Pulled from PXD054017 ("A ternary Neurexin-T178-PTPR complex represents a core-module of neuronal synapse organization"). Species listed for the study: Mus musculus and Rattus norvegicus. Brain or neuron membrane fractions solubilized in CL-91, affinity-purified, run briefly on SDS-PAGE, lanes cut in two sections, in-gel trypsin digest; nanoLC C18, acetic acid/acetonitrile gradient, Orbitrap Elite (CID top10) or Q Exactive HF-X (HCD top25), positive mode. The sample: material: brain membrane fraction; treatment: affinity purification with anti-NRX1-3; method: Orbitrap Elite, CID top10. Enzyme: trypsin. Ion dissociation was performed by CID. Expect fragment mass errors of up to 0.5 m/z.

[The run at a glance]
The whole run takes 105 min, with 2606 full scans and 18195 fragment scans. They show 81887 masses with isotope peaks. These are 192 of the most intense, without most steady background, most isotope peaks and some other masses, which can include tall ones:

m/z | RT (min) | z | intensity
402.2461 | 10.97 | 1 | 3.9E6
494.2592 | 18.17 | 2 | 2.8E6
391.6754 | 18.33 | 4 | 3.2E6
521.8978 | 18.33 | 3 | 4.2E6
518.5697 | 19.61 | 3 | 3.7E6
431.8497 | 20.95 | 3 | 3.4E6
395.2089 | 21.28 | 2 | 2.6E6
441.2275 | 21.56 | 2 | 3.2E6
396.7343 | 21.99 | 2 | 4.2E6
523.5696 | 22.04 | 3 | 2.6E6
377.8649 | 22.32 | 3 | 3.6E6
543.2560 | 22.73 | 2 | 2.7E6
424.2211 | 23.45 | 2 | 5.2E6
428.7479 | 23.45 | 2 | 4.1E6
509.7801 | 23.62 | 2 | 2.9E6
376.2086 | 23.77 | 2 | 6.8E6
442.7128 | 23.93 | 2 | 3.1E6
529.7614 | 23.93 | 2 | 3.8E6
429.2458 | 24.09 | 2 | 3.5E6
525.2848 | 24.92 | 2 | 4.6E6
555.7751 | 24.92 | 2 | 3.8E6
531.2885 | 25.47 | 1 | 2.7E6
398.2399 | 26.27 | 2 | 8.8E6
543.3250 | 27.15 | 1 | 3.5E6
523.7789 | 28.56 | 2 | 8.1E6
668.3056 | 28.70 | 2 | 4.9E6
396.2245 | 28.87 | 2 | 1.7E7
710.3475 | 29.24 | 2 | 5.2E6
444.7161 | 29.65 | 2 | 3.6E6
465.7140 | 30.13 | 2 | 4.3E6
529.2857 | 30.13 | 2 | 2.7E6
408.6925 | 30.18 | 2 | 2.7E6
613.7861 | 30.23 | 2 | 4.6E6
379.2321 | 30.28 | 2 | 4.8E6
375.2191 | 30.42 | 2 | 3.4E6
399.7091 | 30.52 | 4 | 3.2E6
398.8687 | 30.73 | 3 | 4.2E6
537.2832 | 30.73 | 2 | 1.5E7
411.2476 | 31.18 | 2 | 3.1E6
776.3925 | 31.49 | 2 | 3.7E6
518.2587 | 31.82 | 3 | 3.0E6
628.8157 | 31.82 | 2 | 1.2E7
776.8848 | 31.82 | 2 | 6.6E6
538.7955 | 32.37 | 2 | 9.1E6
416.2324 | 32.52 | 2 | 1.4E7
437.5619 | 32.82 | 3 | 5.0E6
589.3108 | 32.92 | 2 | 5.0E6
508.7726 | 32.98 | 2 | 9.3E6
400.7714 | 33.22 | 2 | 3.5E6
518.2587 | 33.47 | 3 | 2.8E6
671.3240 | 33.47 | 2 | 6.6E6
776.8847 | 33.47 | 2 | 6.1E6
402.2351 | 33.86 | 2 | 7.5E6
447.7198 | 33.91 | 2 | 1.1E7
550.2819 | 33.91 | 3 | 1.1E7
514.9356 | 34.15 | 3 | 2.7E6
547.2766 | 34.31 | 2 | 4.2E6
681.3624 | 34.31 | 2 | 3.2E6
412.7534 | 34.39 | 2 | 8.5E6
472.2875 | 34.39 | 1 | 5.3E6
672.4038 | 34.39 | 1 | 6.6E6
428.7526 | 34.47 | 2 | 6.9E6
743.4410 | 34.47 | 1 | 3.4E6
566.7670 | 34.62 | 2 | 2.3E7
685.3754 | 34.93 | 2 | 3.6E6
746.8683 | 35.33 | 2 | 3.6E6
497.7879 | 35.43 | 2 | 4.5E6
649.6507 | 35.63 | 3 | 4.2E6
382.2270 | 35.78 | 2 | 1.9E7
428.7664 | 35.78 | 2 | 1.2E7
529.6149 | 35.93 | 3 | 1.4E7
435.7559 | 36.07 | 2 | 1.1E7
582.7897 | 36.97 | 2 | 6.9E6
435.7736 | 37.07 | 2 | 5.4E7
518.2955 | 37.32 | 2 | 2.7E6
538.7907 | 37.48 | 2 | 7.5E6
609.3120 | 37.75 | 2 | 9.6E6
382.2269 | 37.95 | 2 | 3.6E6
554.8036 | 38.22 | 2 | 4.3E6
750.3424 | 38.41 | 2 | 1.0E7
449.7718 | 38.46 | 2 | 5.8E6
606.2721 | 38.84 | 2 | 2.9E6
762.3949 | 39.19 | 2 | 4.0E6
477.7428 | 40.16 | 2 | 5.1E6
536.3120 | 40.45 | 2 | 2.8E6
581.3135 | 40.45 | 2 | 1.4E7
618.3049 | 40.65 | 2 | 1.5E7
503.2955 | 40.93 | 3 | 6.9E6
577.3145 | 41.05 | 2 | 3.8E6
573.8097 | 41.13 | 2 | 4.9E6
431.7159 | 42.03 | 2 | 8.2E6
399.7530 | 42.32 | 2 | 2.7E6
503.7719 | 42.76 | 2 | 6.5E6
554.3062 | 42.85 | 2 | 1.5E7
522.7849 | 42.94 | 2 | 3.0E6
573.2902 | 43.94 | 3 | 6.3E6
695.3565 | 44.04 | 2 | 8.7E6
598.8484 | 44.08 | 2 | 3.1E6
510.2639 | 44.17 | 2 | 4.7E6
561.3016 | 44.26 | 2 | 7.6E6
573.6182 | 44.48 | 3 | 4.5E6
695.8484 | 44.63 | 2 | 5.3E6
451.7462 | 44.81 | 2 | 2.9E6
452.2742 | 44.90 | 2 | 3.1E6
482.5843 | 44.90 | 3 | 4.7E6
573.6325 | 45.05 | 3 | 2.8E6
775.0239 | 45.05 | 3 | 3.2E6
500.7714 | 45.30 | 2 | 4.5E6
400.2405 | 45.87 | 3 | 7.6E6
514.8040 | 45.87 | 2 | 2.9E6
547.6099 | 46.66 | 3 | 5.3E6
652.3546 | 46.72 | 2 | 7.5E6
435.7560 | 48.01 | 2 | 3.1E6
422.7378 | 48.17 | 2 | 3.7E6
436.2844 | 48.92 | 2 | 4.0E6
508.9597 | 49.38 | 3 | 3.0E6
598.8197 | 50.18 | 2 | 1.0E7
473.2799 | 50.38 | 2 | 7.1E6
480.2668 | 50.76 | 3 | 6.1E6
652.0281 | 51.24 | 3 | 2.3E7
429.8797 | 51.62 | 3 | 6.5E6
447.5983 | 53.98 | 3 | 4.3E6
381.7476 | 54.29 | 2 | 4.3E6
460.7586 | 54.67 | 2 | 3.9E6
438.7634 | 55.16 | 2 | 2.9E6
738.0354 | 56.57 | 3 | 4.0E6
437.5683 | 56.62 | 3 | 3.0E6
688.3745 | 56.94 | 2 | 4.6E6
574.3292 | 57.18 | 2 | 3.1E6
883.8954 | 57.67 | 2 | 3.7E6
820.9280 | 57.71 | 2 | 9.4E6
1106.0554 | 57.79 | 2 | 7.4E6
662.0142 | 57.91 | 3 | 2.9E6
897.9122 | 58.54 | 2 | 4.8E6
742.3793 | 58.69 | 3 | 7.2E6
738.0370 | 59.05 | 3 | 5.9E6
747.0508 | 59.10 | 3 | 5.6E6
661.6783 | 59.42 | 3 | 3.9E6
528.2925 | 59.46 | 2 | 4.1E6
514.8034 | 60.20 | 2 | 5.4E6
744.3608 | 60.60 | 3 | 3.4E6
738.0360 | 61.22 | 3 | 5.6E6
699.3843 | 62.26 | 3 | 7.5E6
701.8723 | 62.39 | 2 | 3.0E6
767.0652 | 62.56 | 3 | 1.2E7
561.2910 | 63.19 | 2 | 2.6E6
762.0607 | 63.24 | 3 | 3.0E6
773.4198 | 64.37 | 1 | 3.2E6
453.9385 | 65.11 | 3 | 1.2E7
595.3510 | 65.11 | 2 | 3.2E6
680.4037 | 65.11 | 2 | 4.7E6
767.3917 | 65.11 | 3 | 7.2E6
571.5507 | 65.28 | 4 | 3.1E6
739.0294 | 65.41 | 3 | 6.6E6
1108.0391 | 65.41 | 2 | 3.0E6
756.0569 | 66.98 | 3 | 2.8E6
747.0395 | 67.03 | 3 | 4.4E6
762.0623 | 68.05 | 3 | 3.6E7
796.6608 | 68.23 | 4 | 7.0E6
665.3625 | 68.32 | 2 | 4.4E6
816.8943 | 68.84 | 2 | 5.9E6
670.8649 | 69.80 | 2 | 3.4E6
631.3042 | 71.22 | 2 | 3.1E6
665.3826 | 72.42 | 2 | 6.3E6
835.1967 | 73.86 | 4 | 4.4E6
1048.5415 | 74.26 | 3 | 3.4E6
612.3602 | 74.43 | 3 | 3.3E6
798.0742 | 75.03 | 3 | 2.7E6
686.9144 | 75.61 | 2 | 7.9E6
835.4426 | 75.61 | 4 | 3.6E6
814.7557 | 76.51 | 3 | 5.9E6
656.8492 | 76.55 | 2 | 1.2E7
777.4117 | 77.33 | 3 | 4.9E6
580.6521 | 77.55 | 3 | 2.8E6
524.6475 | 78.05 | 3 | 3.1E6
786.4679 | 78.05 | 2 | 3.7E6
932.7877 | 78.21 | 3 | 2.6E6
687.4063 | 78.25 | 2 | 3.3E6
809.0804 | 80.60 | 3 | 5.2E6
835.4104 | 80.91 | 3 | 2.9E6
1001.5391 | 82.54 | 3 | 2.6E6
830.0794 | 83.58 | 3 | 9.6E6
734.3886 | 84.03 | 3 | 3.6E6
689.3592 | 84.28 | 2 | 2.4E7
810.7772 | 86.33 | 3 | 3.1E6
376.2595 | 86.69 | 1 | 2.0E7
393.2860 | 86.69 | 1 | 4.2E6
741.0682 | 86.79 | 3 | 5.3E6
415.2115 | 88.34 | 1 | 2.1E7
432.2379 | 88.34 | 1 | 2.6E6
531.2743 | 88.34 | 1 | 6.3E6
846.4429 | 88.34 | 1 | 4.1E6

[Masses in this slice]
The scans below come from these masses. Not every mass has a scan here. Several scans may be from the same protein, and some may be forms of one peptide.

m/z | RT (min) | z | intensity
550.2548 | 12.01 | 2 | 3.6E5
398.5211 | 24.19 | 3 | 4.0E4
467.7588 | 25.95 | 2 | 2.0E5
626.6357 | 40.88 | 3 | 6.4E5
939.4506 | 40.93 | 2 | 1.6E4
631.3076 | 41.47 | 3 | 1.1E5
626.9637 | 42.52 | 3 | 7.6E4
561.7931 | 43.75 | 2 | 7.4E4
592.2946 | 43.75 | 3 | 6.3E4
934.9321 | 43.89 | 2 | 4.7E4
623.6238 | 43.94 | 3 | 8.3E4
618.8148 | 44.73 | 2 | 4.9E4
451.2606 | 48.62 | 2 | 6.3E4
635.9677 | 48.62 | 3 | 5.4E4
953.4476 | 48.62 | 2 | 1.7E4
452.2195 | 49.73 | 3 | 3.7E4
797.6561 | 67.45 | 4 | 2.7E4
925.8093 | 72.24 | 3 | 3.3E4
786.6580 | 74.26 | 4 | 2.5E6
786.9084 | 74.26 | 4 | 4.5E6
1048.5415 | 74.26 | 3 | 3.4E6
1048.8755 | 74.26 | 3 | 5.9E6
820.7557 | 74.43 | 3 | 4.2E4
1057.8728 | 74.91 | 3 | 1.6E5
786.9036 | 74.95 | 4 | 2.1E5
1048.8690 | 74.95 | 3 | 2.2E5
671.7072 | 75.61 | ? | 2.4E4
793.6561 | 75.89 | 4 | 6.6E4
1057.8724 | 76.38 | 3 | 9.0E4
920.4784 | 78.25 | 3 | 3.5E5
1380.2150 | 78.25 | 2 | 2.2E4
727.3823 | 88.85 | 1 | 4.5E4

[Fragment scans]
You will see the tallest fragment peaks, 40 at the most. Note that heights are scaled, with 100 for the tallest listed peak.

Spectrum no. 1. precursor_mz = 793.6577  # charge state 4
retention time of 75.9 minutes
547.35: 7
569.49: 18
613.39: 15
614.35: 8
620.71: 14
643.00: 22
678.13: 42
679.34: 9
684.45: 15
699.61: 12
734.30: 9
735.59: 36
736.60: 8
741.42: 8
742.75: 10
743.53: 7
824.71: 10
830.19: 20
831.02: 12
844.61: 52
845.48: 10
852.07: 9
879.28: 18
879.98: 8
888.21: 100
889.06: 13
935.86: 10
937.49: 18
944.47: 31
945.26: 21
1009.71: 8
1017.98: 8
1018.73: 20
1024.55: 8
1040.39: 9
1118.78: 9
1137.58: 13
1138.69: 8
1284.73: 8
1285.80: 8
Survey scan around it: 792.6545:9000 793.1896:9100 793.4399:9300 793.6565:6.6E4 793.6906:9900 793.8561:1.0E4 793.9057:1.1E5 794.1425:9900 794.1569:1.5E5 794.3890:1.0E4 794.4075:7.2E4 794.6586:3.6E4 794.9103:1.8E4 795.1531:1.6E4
Ion assignments: 547.35 y9^2, 569.49 b10^2, 613.39 y5, 614.35 y5 isotope, 678.13 y11^2, 684.45 b6, 699.61 b12^2, 735.59 y12^2, 741.42 y6, 830.19 y21^3, 844.61 y14^2, 852.07 b15^2, 888.21 y15^2, 937.49 y8, 944.47 y16^2, 1017.98 y17^2, 1024.55 b9, 1040.39 b18^2, 1137.58 b10, 1284.73 b11
ID: LLSQNQPS(fo)QIFLSMSDNFRPVQPLNNR
Confidence: 0.50
Also possible: (fo)-LLSQNQPSQIFLSMSDNFRPVQPLNNR (0.30); LLS(fo)QNQPSQIFLSMSDNFRPVQPLNNR (0.05); other (0.15)
Source protein: Carbonic anhydrase-related protein 10 (Ca10, P61215)

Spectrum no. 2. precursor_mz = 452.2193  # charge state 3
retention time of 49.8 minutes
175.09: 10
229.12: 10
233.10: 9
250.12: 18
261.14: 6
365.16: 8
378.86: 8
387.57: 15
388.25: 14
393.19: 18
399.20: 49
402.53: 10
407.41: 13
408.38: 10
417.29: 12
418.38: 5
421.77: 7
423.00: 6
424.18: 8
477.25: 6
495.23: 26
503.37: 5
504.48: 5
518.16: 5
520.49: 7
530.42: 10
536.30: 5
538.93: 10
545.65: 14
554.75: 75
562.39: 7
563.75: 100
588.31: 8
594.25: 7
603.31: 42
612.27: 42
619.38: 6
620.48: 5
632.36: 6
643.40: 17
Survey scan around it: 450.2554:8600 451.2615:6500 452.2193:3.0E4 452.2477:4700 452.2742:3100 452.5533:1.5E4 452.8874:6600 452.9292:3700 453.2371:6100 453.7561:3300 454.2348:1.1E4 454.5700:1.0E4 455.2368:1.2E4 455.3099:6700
Ion assignments: -
ID: unidentified

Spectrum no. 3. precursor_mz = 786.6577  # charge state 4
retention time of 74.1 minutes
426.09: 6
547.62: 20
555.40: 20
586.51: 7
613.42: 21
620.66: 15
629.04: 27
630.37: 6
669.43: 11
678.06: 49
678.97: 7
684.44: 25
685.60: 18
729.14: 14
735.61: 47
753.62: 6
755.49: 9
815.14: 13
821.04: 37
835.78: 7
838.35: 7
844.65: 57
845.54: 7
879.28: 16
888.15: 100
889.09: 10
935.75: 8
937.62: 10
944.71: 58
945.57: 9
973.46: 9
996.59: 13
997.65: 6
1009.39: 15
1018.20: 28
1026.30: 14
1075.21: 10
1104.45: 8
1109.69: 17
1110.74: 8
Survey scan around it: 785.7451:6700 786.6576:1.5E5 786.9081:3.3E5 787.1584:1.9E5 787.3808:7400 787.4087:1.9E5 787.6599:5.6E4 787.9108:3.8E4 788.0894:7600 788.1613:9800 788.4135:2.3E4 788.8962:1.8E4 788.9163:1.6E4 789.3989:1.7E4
Ion assignments: 547.62 y9^2, 555.40 b10^2, 613.42 y5, 629.04 b11^2, 630.37 y16^3, 678.06 y11^2, 684.44 b6, 729.14 b13^2, 735.61 y12^2, 821.04 y21^3, 844.65 y14^2, 888.15 y15^2, 935.75 y16-H2O^2, 937.62 y8, 944.71 y16^2, 973.46 y25^3, 996.59 b9, 997.65 b9 isotope, 1018.20 y17^2, 1026.30 b18^2, 1104.45 b19^2, 1109.69 b10, 1110.74 b10 isotope
ID: LLSQNQPSQIFLSMSDNFRPVQPLNNR
Confidence: 0.99
Source protein: Carbonic anhydrase-related protein 10 (Ca10, P61215)

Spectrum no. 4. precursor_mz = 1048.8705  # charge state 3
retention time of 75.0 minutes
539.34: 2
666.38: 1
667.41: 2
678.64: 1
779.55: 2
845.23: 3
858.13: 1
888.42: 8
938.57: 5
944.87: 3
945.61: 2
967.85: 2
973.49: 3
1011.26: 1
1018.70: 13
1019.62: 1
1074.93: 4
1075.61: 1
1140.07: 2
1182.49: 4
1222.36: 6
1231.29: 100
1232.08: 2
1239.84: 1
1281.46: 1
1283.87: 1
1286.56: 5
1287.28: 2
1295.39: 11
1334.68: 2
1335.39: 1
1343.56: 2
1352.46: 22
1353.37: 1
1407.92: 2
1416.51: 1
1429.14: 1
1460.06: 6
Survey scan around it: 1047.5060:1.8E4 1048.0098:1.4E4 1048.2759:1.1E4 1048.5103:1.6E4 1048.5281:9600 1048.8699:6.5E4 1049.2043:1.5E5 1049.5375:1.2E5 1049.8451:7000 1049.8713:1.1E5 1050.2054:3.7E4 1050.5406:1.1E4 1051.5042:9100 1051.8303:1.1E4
Ion assignments: 667.41 b6-NH3, 845.23 y14^2, 888.42 y15^2, 938.57 y8, 973.49 y25^3, 1018.70 y17^2, 1074.93 y18^2, 1182.49 y20^2, 1231.29 y21^2, 1295.39 y22^2, 1352.46 y23^2, 1460.06 y25^2
ID: LLSQNQPSQIFLSMSDNFRPVQPLN(deam)NR
Confidence: 0.40
Also possible: LLSQNQPSQIFLSMSDNFRPVQPLNN(deam)R (0.30); LLSQNQPSQIFLSMSDNFRPVQ(deam)PLNNR (0.10); other (0.20)
Source protein: Carbonic anhydrase-related protein 10 (Ca10, P61215)

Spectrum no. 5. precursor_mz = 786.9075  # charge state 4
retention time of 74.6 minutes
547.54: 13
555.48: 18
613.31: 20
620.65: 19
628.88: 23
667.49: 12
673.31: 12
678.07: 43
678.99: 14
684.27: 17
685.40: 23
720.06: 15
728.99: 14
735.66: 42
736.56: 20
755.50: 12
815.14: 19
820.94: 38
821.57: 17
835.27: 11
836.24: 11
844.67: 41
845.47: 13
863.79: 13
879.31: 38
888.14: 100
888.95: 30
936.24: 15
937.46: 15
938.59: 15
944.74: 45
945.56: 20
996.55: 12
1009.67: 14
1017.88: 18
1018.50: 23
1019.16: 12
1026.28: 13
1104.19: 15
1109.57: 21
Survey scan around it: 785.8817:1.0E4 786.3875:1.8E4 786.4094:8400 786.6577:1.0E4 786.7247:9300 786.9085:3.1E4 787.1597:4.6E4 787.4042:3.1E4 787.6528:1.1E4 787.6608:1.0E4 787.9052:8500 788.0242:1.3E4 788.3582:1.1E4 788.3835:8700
Ion assignments: 613.31 y5, 678.07 y11^2, 684.27 b6, 720.06 b13-H2O^2, 728.99 b13^2, 735.66 y12^2, 820.94 y21^3, 844.67 y14^2, 888.14 y15^2, 937.46 y8, 944.74 y16^2, 996.55 b9, 1018.50 y17^2, 1026.28 b18^2, 1104.19 b19^2, 1109.57 b10
ID: LLSQNQPSQIFLSMSDNFRPVQPLNNR as its M+1 isotope
Confidence: 0.40
Also possible: other (0.60)
Source protein: Carbonic anhydrase-related protein 10 (Ca10, P61215), if the peptide is right

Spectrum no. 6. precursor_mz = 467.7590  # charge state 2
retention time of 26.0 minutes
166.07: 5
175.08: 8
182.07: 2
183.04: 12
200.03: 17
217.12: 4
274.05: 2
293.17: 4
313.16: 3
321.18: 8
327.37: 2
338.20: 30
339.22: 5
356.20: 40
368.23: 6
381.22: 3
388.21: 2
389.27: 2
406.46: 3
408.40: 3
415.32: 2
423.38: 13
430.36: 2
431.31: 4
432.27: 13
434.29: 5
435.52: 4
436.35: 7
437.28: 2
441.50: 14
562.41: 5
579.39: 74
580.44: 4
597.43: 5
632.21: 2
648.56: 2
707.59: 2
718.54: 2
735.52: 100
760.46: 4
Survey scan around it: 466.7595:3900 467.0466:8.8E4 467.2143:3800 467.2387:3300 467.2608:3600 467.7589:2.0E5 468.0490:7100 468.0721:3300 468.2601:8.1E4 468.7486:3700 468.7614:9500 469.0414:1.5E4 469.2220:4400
Ion assignments: 175.08 y1, 182.07 b2-H2O, 183.04 b2-NH3, 200.03 b2, 321.18 y2-NH3, 338.20 y2, 356.20 b3, 368.23 y5^2, 432.27 y6^2, 562.41 y4-NH3, 579.39 y4, 597.43 b5, 735.52 y5, 760.46 b6
ID: AQK(fo)LQYR
Confidence: 0.90
Source protein: Carbonic anhydrase-related protein 10 (Ca10, P61215)

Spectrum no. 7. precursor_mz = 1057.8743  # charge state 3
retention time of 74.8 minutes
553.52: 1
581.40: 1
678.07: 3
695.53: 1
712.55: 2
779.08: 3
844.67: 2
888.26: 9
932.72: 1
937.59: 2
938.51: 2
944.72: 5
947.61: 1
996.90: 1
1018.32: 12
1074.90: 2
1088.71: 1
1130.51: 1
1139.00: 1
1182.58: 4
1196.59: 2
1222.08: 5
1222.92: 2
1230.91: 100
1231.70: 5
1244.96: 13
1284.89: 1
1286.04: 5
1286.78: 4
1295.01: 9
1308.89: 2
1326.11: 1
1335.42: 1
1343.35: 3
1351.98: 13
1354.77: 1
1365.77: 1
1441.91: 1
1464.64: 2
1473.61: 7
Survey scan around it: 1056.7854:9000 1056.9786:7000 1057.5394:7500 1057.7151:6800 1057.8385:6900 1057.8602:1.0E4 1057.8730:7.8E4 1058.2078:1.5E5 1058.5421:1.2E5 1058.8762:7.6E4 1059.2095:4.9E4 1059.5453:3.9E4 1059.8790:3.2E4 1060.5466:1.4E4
Ion assignments: 678.07 y11^2, 779.08 y13^2, 888.26 y15^2, 944.72 y16^2, 1018.32 y17^2, 1074.90 y18^2, 1182.58 y20^2, 1230.91 y21^2, 1295.01 y22^2, 1351.98 y23^2
ID: (fo)-LLSQNQPSQIFLSMSDNFRPVQPLNNR
Confidence: 0.45
Also possible: LLS(fo)QNQPSQIFLSMSDNFRPVQPLNNR (0.40); other (0.15)
Source protein: Carbonic anhydrase-related protein 10 (Ca10, P61215)

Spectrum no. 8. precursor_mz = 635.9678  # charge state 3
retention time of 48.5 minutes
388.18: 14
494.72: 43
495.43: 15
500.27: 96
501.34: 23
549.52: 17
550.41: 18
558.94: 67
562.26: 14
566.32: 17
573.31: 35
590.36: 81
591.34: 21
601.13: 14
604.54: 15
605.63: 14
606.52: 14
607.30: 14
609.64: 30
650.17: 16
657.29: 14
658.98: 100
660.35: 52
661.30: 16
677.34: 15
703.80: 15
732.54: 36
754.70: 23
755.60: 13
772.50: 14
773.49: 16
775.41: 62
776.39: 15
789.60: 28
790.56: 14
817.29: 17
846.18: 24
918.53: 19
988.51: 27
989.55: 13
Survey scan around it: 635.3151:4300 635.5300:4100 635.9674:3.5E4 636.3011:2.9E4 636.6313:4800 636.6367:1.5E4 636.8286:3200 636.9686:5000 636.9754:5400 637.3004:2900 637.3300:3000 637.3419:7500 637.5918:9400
Ion assignments: 388.18 y6^2, 494.72 y8^2, 500.27 y4, 501.34 y4 isotope, 558.94 y9^2, 566.32 b10^2, 573.31 b5-NH3, 590.36 b5, 591.34 b5 isotope, 606.52 y10-H2O^2, 658.98 y11^2, 660.35 y5, 661.30 y5 isotope, 677.34 b6, 703.80 b12^2, 732.54 y12^2, 772.50 b7-H2O, 773.49 b7-NH3, 775.41 y6, 776.39 y6 isotope, 789.60 y13^2, 846.18 y14^2, 918.53 b8, 988.51 y8, 989.55 y8 isotope
ID: TNINFSLQGK(fo)DC(cam)PNNR
Confidence: 0.90
Source protein: Carbonic anhydrase-related protein 10 (Ca10, P61215)

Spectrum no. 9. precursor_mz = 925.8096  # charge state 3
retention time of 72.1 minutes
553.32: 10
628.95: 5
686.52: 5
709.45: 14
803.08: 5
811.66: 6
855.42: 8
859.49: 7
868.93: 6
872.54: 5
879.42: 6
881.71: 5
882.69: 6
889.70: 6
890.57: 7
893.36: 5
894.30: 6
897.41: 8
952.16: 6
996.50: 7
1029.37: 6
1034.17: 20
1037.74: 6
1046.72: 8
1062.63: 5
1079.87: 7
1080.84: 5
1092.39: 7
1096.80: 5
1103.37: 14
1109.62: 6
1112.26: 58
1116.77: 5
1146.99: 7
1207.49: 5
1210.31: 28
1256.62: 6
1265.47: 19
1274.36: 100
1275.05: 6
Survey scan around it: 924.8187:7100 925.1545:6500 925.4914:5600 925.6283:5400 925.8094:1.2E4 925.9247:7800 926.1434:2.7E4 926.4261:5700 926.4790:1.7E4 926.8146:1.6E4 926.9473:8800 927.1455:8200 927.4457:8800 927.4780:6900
Ion assignments: 553.32 y5, 709.45 y6, 890.57 y15^2, 996.50 b9, 1034.17 b18^2, 1046.72 y18^2, 1103.37 b19-H2O^2 or b19-NH3^2, 1109.62 b10, 1112.26 b19^2, 1210.31 b21^2, 1256.62 b11, 1265.47 b22-H2O^2 or b22-NH3^2, 1274.36 b22^2, 1275.05 y22^2
ID: LLSQNQPSQIFLSM(ox)SDNFRPVQPL
Confidence: 0.90
Source protein: Carbonic anhydrase-related protein 10 (Ca10, P61215)

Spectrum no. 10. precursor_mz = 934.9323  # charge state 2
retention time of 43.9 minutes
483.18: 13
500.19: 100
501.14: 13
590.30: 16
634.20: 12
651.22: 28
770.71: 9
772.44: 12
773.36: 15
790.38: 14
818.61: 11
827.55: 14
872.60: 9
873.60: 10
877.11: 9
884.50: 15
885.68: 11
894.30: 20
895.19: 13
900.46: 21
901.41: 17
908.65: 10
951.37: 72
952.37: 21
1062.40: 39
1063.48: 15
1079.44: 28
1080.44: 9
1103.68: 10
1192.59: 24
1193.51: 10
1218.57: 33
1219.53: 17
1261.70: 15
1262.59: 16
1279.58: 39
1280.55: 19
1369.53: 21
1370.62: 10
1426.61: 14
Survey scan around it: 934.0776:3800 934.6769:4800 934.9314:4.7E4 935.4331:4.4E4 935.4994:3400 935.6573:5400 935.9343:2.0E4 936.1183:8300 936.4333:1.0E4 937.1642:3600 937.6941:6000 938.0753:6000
Against scan 8, this peptide measures about 37.03 Da lighter. Recurring here: scan 8's b5 and y4. Shifted by that mass, divided by the ion's charge: that scan's y8 to 951.37, y14^2 to 827.55.
Ion assignments: 483.18 y4-NH3, 500.19 y4, 501.14 y4 isotope, 590.30 b5, 634.20 y5-NH3, 651.22 y5, 772.44 b7-H2O, 773.36 b7-NH3, 790.38 b7, 827.55 y14^2, 884.50 y15^2, 894.30 y7, 895.19 y7 isotope, 900.46 b8-H2O, 951.37 y8, 952.37 y8 isotope, 1062.40 y9-NH3, 1063.48 y9-NH3 isotope, 1079.44 y9, 1080.44 y9 isotope, 1103.68 b10, 1192.59 y10, 1193.51 y10 isotope, 1218.57 b11, 1219.53 b11 isotope, 1279.58 y11, 1280.55 y11 isotope, 1369.53 b12, 1370.62 b12 isotope, 1426.61 y12
ID: TNINFSLQGKDC(triox)PNNR
Confidence: 0.90
Source protein: Carbonic anhydrase-related protein 10 (Ca10, P61215)

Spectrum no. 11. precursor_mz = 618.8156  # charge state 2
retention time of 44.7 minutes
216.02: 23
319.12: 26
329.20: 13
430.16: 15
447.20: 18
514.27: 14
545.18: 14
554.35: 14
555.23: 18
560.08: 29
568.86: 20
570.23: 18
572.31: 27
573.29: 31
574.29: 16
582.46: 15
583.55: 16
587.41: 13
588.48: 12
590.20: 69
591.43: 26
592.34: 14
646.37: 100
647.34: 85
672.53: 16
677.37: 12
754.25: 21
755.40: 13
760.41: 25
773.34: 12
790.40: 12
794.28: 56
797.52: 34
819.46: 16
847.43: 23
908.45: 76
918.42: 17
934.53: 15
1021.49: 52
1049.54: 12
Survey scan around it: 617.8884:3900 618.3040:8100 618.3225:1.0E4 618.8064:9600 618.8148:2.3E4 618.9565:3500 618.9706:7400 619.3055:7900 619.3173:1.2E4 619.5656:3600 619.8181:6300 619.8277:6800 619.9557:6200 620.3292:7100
Compared with scan 10, the neutral mass is about 632.23 Da lighter. Recurring here: that scan's b5 and b7. Moved by the same mass: that scan's y8 to 319.12 (y3 here), y9 to 447.20 (y4 here), y11 to 647.34 (y6 here), y12 to 794.28 (y7 here).
Ion assignments: 216.02 b2, 319.12 y3, 329.20 b3, 430.16 y4-NH3, 447.20 y4, 572.31 b5-H2O, 590.20 b5, 647.34 y6, 677.37 b6, 773.34 b7-NH3, 790.40 b7, 794.28 y7, 908.45 y8, 918.42 b8, 1021.49 y9
ID: TNINFSLQGKD
Confidence: 0.99
Source protein: Carbonic anhydrase-related protein 10 (Ca10, P61215)

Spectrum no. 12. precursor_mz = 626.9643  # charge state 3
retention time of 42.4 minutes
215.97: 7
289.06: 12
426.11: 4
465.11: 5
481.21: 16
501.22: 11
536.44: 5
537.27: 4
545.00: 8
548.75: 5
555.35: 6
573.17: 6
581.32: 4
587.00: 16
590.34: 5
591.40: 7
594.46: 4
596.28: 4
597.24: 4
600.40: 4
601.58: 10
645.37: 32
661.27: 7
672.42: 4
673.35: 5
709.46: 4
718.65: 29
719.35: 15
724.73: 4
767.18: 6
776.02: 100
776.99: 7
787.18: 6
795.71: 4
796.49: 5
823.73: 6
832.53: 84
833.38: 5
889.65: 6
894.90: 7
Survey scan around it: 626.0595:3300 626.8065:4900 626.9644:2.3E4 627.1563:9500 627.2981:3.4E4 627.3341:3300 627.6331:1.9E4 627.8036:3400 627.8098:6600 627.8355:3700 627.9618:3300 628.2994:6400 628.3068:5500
Against scan 10, the neutral mass is about 10.02 Da heavier. Shared peaks include scan 10's b5. Moved by the same mass, divided by the ion's charge: scan 10's y5 to 661.27, y14^2 to 832.53.
Ion assignments: 215.97 b2, 289.06 y2, 426.11 b4-NH3, 481.21 y8^2, 501.22 y4, 573.17 b5-NH3, 590.34 b5, 601.58 y10^2, 645.37 y11^2, 661.27 y5, 718.65 y12^2, 776.02 y13^2 or y6, 832.53 y14^2
ID: TNINFSLQGKDC(cam)PN(deam)NR
Confidence: 0.90
Also possible: TNINFSLQGKDC(cam)PNN(deam)R (0.10)
Source protein: Carbonic anhydrase-related protein 10 (Ca10, P61215)

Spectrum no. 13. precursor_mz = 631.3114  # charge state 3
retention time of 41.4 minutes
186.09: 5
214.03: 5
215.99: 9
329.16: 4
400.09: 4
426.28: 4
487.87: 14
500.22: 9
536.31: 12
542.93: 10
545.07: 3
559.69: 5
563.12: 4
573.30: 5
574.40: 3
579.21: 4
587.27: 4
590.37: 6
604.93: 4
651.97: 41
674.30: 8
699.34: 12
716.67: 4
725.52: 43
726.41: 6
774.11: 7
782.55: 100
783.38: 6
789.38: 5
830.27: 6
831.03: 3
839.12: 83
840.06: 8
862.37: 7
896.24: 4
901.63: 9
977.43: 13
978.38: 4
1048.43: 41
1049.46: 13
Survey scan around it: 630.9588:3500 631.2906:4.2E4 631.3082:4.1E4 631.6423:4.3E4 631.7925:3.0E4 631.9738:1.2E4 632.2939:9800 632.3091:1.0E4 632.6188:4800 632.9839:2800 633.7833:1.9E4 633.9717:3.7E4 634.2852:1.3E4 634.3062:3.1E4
Compared with scan 12, the neutral mass is about 13.04 Da heavier. The peaks in common include that scan's b2 and b5. Moved by the same mass, divided by the ion's charge: scan 12's y5 to 674.30, y8^2 to 487.87, y11^2 to 651.97, y12^2 to 725.52, y14^2 to 839.12.
Ion assignments: 215.99 b2, 329.16 b3, 426.28 b4-NH3, 487.87 y8^2, 500.22 y4, 542.93 y9-H2O^2, 573.30 b5-NH3, 590.37 b5, 651.97 y11^2, 674.30 y5, 725.52 y12^2, 782.55 y13^2, 789.38 y6, 839.12 y14^2, 896.24 y15^2
ID: TNINFSLQGKDC(pam)PNNR
Confidence: 0.90
Source protein: Carbonic anhydrase-related protein 10 (Ca10, P61215)

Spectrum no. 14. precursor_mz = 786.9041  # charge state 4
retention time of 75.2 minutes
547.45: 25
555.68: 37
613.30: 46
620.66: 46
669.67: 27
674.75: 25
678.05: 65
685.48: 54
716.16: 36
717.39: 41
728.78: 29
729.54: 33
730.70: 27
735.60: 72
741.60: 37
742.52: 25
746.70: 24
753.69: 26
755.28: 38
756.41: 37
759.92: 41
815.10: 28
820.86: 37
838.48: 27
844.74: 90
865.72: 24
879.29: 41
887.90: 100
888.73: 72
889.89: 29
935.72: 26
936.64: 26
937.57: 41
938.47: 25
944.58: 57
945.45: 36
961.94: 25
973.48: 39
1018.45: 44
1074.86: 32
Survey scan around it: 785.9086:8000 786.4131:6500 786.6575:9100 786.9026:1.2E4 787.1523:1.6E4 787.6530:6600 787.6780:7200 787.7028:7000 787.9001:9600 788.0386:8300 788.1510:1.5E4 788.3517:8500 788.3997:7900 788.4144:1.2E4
Ion assignments: 547.45 y9^2, 613.30 y5, 685.48 b6, 729.54 b13^2, 741.60 y6, 838.48 b15^2, 844.74 y14^2, 887.90 y15^2, 935.72 y16-H2O^2, 937.57 y8, 938.47 y8 isotope, 1018.45 y17^2, 1074.86 y18^2
ID: LLSQN(deam)QPSQIFLSMSDNFRPVQPLNNR
Confidence: 0.45
Also possible: LLSQNQ(deam)PSQIFLSMSDNFRPVQPLNNR (0.15); LLSQ(deam)NQPSQIFLSMSDNFRPVQPLNNR (0.15); LLSQNQPSQIFLSMSDN(deam)FRPVQPLNNR (0.10)
Source protein: Carbonic anhydrase-related protein 10 (Ca10, P61215)

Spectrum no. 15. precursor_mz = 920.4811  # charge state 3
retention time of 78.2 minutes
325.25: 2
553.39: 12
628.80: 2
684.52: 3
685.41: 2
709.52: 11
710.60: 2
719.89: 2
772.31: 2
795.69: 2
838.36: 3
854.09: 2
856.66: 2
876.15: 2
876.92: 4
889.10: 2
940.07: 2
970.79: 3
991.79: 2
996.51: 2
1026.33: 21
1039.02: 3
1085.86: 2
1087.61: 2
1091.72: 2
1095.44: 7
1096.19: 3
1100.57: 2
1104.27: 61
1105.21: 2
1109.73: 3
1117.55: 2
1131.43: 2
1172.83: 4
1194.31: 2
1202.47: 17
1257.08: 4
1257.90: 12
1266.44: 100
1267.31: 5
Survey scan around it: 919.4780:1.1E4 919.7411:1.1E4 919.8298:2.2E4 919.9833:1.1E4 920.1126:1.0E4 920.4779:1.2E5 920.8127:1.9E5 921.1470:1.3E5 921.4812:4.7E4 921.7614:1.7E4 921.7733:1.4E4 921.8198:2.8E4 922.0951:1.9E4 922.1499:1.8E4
Relative to scan 9, the neutral mass is about 15.99 Da lighter. The peaks in common include scan 9's b9, b10, y5 and y6. Shifted by that mass, divided by the ion's charge: that scan's b18^2 to 1026.33, b19^2 to 1104.27, b21^2 to 1202.47, b22^2 to 1266.44, y18^2 to 1039.02.
Ion assignments: 553.39 y5, 684.52 b6, 709.52 y6, 710.60 y6 isotope, 970.79 y8, 996.51 b9, 1026.33 b18^2, 1039.02 y18^2, 1085.86 y9, 1104.27 b19^2, 1109.73 b10, 1172.83 y10, 1202.47 b21^2, 1266.44 b22^2
ID: LLSQNQPSQIFLSMSDNFRPVQPL
Confidence: 0.99
Source protein: Carbonic anhydrase-related protein 10 (Ca10, P61215)

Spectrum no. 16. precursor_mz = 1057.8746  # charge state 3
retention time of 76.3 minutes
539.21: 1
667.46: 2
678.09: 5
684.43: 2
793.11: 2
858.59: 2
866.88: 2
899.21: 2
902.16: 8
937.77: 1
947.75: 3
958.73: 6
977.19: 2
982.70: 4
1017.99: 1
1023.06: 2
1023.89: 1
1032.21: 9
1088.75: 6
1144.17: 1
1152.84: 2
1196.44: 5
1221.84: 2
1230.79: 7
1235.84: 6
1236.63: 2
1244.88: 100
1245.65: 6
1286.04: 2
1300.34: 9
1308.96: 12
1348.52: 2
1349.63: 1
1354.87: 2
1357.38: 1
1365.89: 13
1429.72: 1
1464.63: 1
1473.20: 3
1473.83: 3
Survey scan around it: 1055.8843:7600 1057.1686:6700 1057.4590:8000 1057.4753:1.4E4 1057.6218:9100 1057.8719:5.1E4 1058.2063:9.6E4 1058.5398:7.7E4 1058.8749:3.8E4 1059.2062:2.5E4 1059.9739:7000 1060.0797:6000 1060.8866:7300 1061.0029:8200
Compared with scan 3, the neutral mass is about 28.00 Da heavier. Shared peaks include that scan's b6 and y11^2. Shifted by that mass, divided by the ion's charge: scan 3's y14^2 to 858.59, y15^2 to 902.16, y16^2 to 958.73, y17^2 to 1032.21, y25^3 to 982.70.
Ion assignments: 678.09 y11^2, 684.43 b6, 858.59 y14^2, 902.16 y15^2, 958.73 y16^2, 982.70 y25^3, 1032.21 y17^2, 1088.75 y18^2, 1152.84 y19^2, 1196.44 y20^2, 1235.84 y21-H2O^2, 1244.88 y21^2, 1308.96 y22^2, 1365.89 y23^2, 1473.20 y25^2
ID: LLSQNQPSQIFLSMS(fo)DNFRPVQPLNNR
Confidence: 0.80
Also possible: LLSQNQPSQIFLS(fo)MSDNFRPVQPLNNR (0.10); other (0.10)
Source protein: Carbonic anhydrase-related protein 10 (Ca10, P61215)

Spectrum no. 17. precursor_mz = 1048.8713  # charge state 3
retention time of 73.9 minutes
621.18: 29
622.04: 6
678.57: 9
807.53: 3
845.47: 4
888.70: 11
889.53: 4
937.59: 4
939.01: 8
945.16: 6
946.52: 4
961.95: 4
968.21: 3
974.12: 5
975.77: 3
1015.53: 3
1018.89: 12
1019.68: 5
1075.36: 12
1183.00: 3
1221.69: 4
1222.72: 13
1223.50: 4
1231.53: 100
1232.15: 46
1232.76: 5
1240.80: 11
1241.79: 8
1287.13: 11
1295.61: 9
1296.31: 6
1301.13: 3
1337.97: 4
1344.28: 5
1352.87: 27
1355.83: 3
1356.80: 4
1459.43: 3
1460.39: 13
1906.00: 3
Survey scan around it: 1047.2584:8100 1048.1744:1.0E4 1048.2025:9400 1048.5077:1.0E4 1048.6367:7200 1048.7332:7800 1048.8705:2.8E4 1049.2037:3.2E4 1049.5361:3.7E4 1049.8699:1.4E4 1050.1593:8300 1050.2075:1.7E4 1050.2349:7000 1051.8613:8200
Ion assignments: 621.18 y10^2, 678.57 y11^2, 888.70 y15^2, 937.59 y8, 945.16 y16^2, 1018.89 y17^2, 1075.36 y18^2, 1183.00 y20^2, 1222.72 y10-H2O or y21-NH3^2, 1231.53 y21^2, 1240.80 y10, 1241.79 y10 isotope, 1295.61 y22^2, 1355.83 y11
ID: LLSQNQPSQIFLSMSDN(deam)FRPVQPLNNR
Confidence: 0.85
Also possible: other (0.15)
Source protein: Carbonic anhydrase-related protein 10 (Ca10, P61215)

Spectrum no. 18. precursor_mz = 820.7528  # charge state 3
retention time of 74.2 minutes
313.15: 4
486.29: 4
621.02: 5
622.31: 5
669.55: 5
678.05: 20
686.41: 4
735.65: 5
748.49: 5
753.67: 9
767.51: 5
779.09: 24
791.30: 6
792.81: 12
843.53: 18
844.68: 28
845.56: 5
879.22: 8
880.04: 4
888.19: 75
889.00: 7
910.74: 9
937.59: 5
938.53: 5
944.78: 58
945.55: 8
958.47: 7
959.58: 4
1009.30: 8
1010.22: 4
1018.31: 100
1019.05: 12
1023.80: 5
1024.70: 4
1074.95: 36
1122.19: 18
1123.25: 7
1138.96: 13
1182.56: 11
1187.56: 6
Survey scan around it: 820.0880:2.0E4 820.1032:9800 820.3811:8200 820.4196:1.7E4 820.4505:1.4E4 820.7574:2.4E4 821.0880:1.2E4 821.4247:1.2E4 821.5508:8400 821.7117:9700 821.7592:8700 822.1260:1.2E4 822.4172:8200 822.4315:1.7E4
Relative to scan 3, this peptide measures about 683.37 Da lighter. Shared peaks include scan 3's y8, y11^2, y12^2, y14^2, y15^2, y16^2 and y17^2. Moved by the same mass: that scan's b9 to 313.15 (b3 here).
Ion assignments: 313.15 b3, 621.02 y10^2, 678.05 y11^2, 686.41 b6, 735.65 y12^2, 779.09 y13^2, 844.68 y14^2, 879.22 y15-H2O^2, 888.19 y15^2, 937.59 y8, 944.78 y16^2, 1018.31 y17^2, 1074.95 y18^2, 1138.96 y19^2, 1182.56 y20^2
ID: PSQIFLSMSDNFRPVQPLNNR
Confidence: 0.99
Source protein: Carbonic anhydrase-related protein 10 (Ca10, P61215)

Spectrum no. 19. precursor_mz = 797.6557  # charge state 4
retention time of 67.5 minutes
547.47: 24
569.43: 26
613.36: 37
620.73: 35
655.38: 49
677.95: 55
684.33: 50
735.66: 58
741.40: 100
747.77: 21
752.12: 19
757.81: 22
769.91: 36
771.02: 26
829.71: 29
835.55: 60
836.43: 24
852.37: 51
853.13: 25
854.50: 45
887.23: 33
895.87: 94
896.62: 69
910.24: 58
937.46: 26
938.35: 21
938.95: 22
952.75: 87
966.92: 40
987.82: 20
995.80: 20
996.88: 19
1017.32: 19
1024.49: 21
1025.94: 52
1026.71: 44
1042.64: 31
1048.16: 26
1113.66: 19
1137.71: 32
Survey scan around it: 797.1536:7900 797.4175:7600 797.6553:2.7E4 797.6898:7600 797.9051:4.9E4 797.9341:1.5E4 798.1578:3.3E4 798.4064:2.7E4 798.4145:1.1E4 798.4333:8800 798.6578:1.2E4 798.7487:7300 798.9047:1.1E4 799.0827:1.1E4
Ion assignments: 547.47 y9^2, 613.36 y5, 684.33 b6, 741.40 y6, 835.55 y21^3, 852.37 y14^2, 895.87 y15^2, 937.46 y8, 952.75 y16^2, 1024.49 b9, 1025.94 y17^2 or y26^3, 1048.16 b18^2, 1137.71 b10
ID: LLSQNQPS(fo)QIFLSM(ox)SDNFRPVQPLNNR
Confidence: 0.45
Also possible: (fo)-LLSQNQPSQIFLSM(ox)SDNFRPVQPLNNR (0.35); LLS(fo)QNQPSQIFLSM(ox)SDNFRPVQPLNNR (0.05); other (0.15)
Source protein: Carbonic anhydrase-related protein 10 (Ca10, P61215)

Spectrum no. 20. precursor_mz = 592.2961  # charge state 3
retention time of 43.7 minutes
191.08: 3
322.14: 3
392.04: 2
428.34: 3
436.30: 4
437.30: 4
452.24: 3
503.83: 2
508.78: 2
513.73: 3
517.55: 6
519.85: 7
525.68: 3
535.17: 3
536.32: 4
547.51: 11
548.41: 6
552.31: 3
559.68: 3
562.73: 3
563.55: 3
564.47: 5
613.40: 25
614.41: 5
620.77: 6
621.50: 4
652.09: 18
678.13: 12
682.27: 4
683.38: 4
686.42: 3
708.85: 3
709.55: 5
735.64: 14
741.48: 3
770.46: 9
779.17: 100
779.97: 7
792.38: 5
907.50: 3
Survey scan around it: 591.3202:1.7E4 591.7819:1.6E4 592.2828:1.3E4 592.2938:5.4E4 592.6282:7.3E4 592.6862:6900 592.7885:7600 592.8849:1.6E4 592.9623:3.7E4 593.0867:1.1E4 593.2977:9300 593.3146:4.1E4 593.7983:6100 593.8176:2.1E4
Against scan 3, this peptide measures about 1368.74 Da lighter. Shared peaks include that scan's y5, y9^2 and y12^2.
Ion assignments: 191.08 a2, 535.17 b5, 547.51 y9^2, 613.40 y5, 614.41 y5 isotope, 678.13 y11^2 or b12-H2O^2, 682.27 b6, 735.64 y12^2, 741.48 y6, 779.17 y13^2
ID: SMSDNFRPVQPLNNR
Confidence: 0.99
Source protein: Carbonic anhydrase-related protein 10 (Ca10, P61215)

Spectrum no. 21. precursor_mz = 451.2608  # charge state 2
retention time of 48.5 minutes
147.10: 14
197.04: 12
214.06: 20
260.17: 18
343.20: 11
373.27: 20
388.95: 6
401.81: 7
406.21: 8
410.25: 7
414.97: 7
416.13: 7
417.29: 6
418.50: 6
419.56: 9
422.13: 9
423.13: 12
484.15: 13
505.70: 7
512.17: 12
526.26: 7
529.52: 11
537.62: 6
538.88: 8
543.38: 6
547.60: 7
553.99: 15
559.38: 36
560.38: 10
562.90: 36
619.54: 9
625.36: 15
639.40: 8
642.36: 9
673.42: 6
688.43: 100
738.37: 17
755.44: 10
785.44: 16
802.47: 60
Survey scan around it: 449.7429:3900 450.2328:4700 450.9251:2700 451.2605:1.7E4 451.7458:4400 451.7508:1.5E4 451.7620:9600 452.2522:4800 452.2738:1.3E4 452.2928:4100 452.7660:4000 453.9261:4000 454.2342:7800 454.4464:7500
Ion assignments: 147.10 y1, 197.04 b2-NH3, 214.06 b2, 260.17 y2, 343.20 b3, 373.27 y3, 401.81 y6^2, 512.17 b4-NH3, 559.38 y4, 560.38 y4 isotope, 625.36 b5-NH3, 642.36 b5, 688.43 y5, 738.37 b6-NH3, 755.44 b6, 785.44 y6-NH3, 802.47 y6
ID: VNEWLLK
Confidence: 0.99
Source protein: Carbonic anhydrase-related protein 10 (Ca10, P61215)

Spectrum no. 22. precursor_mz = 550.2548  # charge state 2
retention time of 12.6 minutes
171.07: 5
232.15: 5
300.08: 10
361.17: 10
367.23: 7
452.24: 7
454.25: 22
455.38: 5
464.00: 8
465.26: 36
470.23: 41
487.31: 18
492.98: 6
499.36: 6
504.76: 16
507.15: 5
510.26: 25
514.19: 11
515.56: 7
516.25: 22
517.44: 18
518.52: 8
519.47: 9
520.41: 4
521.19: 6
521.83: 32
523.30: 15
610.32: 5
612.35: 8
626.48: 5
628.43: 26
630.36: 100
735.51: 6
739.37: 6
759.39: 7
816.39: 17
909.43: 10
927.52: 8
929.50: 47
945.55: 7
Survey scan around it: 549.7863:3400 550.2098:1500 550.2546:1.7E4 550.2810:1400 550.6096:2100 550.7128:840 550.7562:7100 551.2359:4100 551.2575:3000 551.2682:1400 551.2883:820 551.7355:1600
Ion assignments: -
ID: unknown

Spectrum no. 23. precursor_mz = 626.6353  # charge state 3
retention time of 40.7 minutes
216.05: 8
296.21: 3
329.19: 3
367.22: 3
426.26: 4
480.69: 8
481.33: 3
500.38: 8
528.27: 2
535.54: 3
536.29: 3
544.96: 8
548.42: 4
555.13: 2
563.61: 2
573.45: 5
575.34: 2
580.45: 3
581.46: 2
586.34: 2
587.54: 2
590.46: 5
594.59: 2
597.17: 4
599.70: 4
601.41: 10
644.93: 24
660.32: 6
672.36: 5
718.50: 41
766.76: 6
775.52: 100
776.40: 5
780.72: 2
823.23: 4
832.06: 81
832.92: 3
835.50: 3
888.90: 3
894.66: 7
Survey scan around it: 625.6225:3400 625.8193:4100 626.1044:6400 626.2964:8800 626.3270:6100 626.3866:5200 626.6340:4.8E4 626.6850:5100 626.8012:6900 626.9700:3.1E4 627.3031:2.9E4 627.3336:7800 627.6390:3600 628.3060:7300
Against scan 12, this peptide measures about 0.99 Da lighter. The peaks in common include scan 12's b2, b5, y11^2, y12^2 and y14^2.
Ion assignments: 216.05 b2, 329.19 b3, 426.26 b4-NH3, 480.69 y8^2, 500.38 y4, 544.96 y9^2, 573.45 b5-NH3, 590.46 b5, 644.93 y11^2, 718.50 y12^2, 775.52 y6 or y13^2, 832.06 y14^2
ID: TNINFSLQGKDC(cam)PNNR
Confidence: 0.99
Source protein: Carbonic anhydrase-related protein 10 (Ca10, P61215)

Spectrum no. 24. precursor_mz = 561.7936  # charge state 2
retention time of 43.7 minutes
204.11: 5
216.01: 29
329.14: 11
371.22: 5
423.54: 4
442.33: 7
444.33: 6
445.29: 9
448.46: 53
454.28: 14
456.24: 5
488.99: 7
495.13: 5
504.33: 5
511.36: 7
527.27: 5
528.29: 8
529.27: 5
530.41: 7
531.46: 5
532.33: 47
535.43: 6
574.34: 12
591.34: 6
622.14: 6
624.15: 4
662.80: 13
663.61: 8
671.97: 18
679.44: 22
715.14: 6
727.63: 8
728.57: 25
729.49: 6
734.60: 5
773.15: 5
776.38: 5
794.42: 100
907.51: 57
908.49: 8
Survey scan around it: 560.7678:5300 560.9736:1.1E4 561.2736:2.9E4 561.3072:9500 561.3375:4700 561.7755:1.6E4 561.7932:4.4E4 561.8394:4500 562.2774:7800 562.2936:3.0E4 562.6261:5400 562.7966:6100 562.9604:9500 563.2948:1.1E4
Compared with scan 11, this peptide measures about 114.04 Da lighter. The peaks in common include that scan's b2 and b3. Shifted by that mass: scan 11's y8 to 794.42 (y7 here), y9 to 907.51 (y8 here).
Ion assignments: 204.11 y2, 216.01 b2, 329.14 b3, 444.33 b4, 445.29 y4, 454.28 y8^2, 511.36 y9^2, 532.33 y5, 574.34 b5-NH3, 591.34 b5, 679.44 y6, 776.38 y7-H2O, 794.42 y7, 907.51 y8, 908.49 y8 isotope
ID: TNIN(deam)FSLQGK
Confidence: 0.99
Source protein: Carbonic anhydrase-related protein 10 (Ca10, P61215)

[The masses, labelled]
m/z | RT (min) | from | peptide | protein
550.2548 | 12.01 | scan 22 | not assigned | -
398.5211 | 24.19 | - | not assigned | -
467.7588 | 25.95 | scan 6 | AQK(fo)LQYR | Ca10
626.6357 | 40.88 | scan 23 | TNINFSLQGKDC(cam)PNNR | Ca10
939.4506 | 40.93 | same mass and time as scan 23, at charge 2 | TNINFSLQGKDC(cam)PNNR | Ca10
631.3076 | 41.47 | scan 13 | TNINFSLQGKDC(pam)PNNR | Ca10
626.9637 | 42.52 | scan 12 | TNINFSLQGKDC(cam)PN(deam)NR (site uncertain) | Ca10
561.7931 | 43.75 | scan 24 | TNIN(deam)FSLQGK | Ca10
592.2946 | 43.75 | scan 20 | SMSDNFRPVQPLNNR | Ca10
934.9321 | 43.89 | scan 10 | TNINFSLQGKDC(triox)PNNR | Ca10
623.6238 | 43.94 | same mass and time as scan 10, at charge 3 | TNINFSLQGKDC(triox)PNNR | Ca10
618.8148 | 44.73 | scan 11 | TNINFSLQGKD | Ca10
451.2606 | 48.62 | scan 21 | VNEWLLK | Ca10
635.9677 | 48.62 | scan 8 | TNINFSLQGK(fo)DC(cam)PNNR | Ca10
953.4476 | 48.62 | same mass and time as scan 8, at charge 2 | TNINFSLQGK(fo)DC(cam)PNNR | Ca10
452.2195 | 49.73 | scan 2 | not assigned | -
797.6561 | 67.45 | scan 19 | LLSQNQPS(fo)QIFLSM(ox)SDNFRPVQPLNNR (site uncertain) | Ca10
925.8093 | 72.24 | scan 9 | LLSQNQPSQIFLSM(ox)SDNFRPVQPL | Ca10
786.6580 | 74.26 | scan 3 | LLSQNQPSQIFLSMSDNFRPVQPLNNR | Ca10
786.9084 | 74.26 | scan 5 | LLSQNQPSQIFLSMSDNFRPVQPLNNR as its M+1 isotope (only a guess) | Ca10, if the peptide is right
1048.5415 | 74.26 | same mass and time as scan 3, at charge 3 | LLSQNQPSQIFLSMSDNFRPVQPLNNR | Ca10
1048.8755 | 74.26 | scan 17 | LLSQNQPSQIFLSMSDN(deam)FRPVQPLNNR | Ca10
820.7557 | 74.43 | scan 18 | PSQIFLSMSDNFRPVQPLNNR | Ca10
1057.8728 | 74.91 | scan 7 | (fo)-LLSQNQPSQIFLSMSDNFRPVQPLNNR (site uncertain) | Ca10
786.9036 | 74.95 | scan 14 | LLSQN(deam)QPSQIFLSMSDNFRPVQPLNNR (site uncertain) | Ca10
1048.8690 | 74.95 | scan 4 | LLSQNQPSQIFLSMSDNFRPVQPLN(deam)NR (site uncertain) | Ca10
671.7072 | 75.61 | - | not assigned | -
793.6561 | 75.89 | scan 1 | LLSQNQPS(fo)QIFLSMSDNFRPVQPLNNR (site uncertain) | Ca10
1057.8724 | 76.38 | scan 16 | LLSQNQPSQIFLSMS(fo)DNFRPVQPLNNR (site uncertain) | Ca10
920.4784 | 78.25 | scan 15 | LLSQNQPSQIFLSMSDNFRPVQPL | Ca10
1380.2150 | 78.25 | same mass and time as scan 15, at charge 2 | LLSQNQPSQIFLSMSDNFRPVQPL | Ca10
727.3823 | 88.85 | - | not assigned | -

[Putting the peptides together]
- Scans 1, 3, 4, 6, 7, 8, 9, 10, 11, 12, 13, 14, 15, 16, 17, 18, 19, 20, 21, 23 and 24: 9 peptides of Carbonic anhydrase-related protein 10 (Ca10, P61215). These scans cover residues 269-295 and 299-328 of its 328 residues. Scan 5 may belong here too.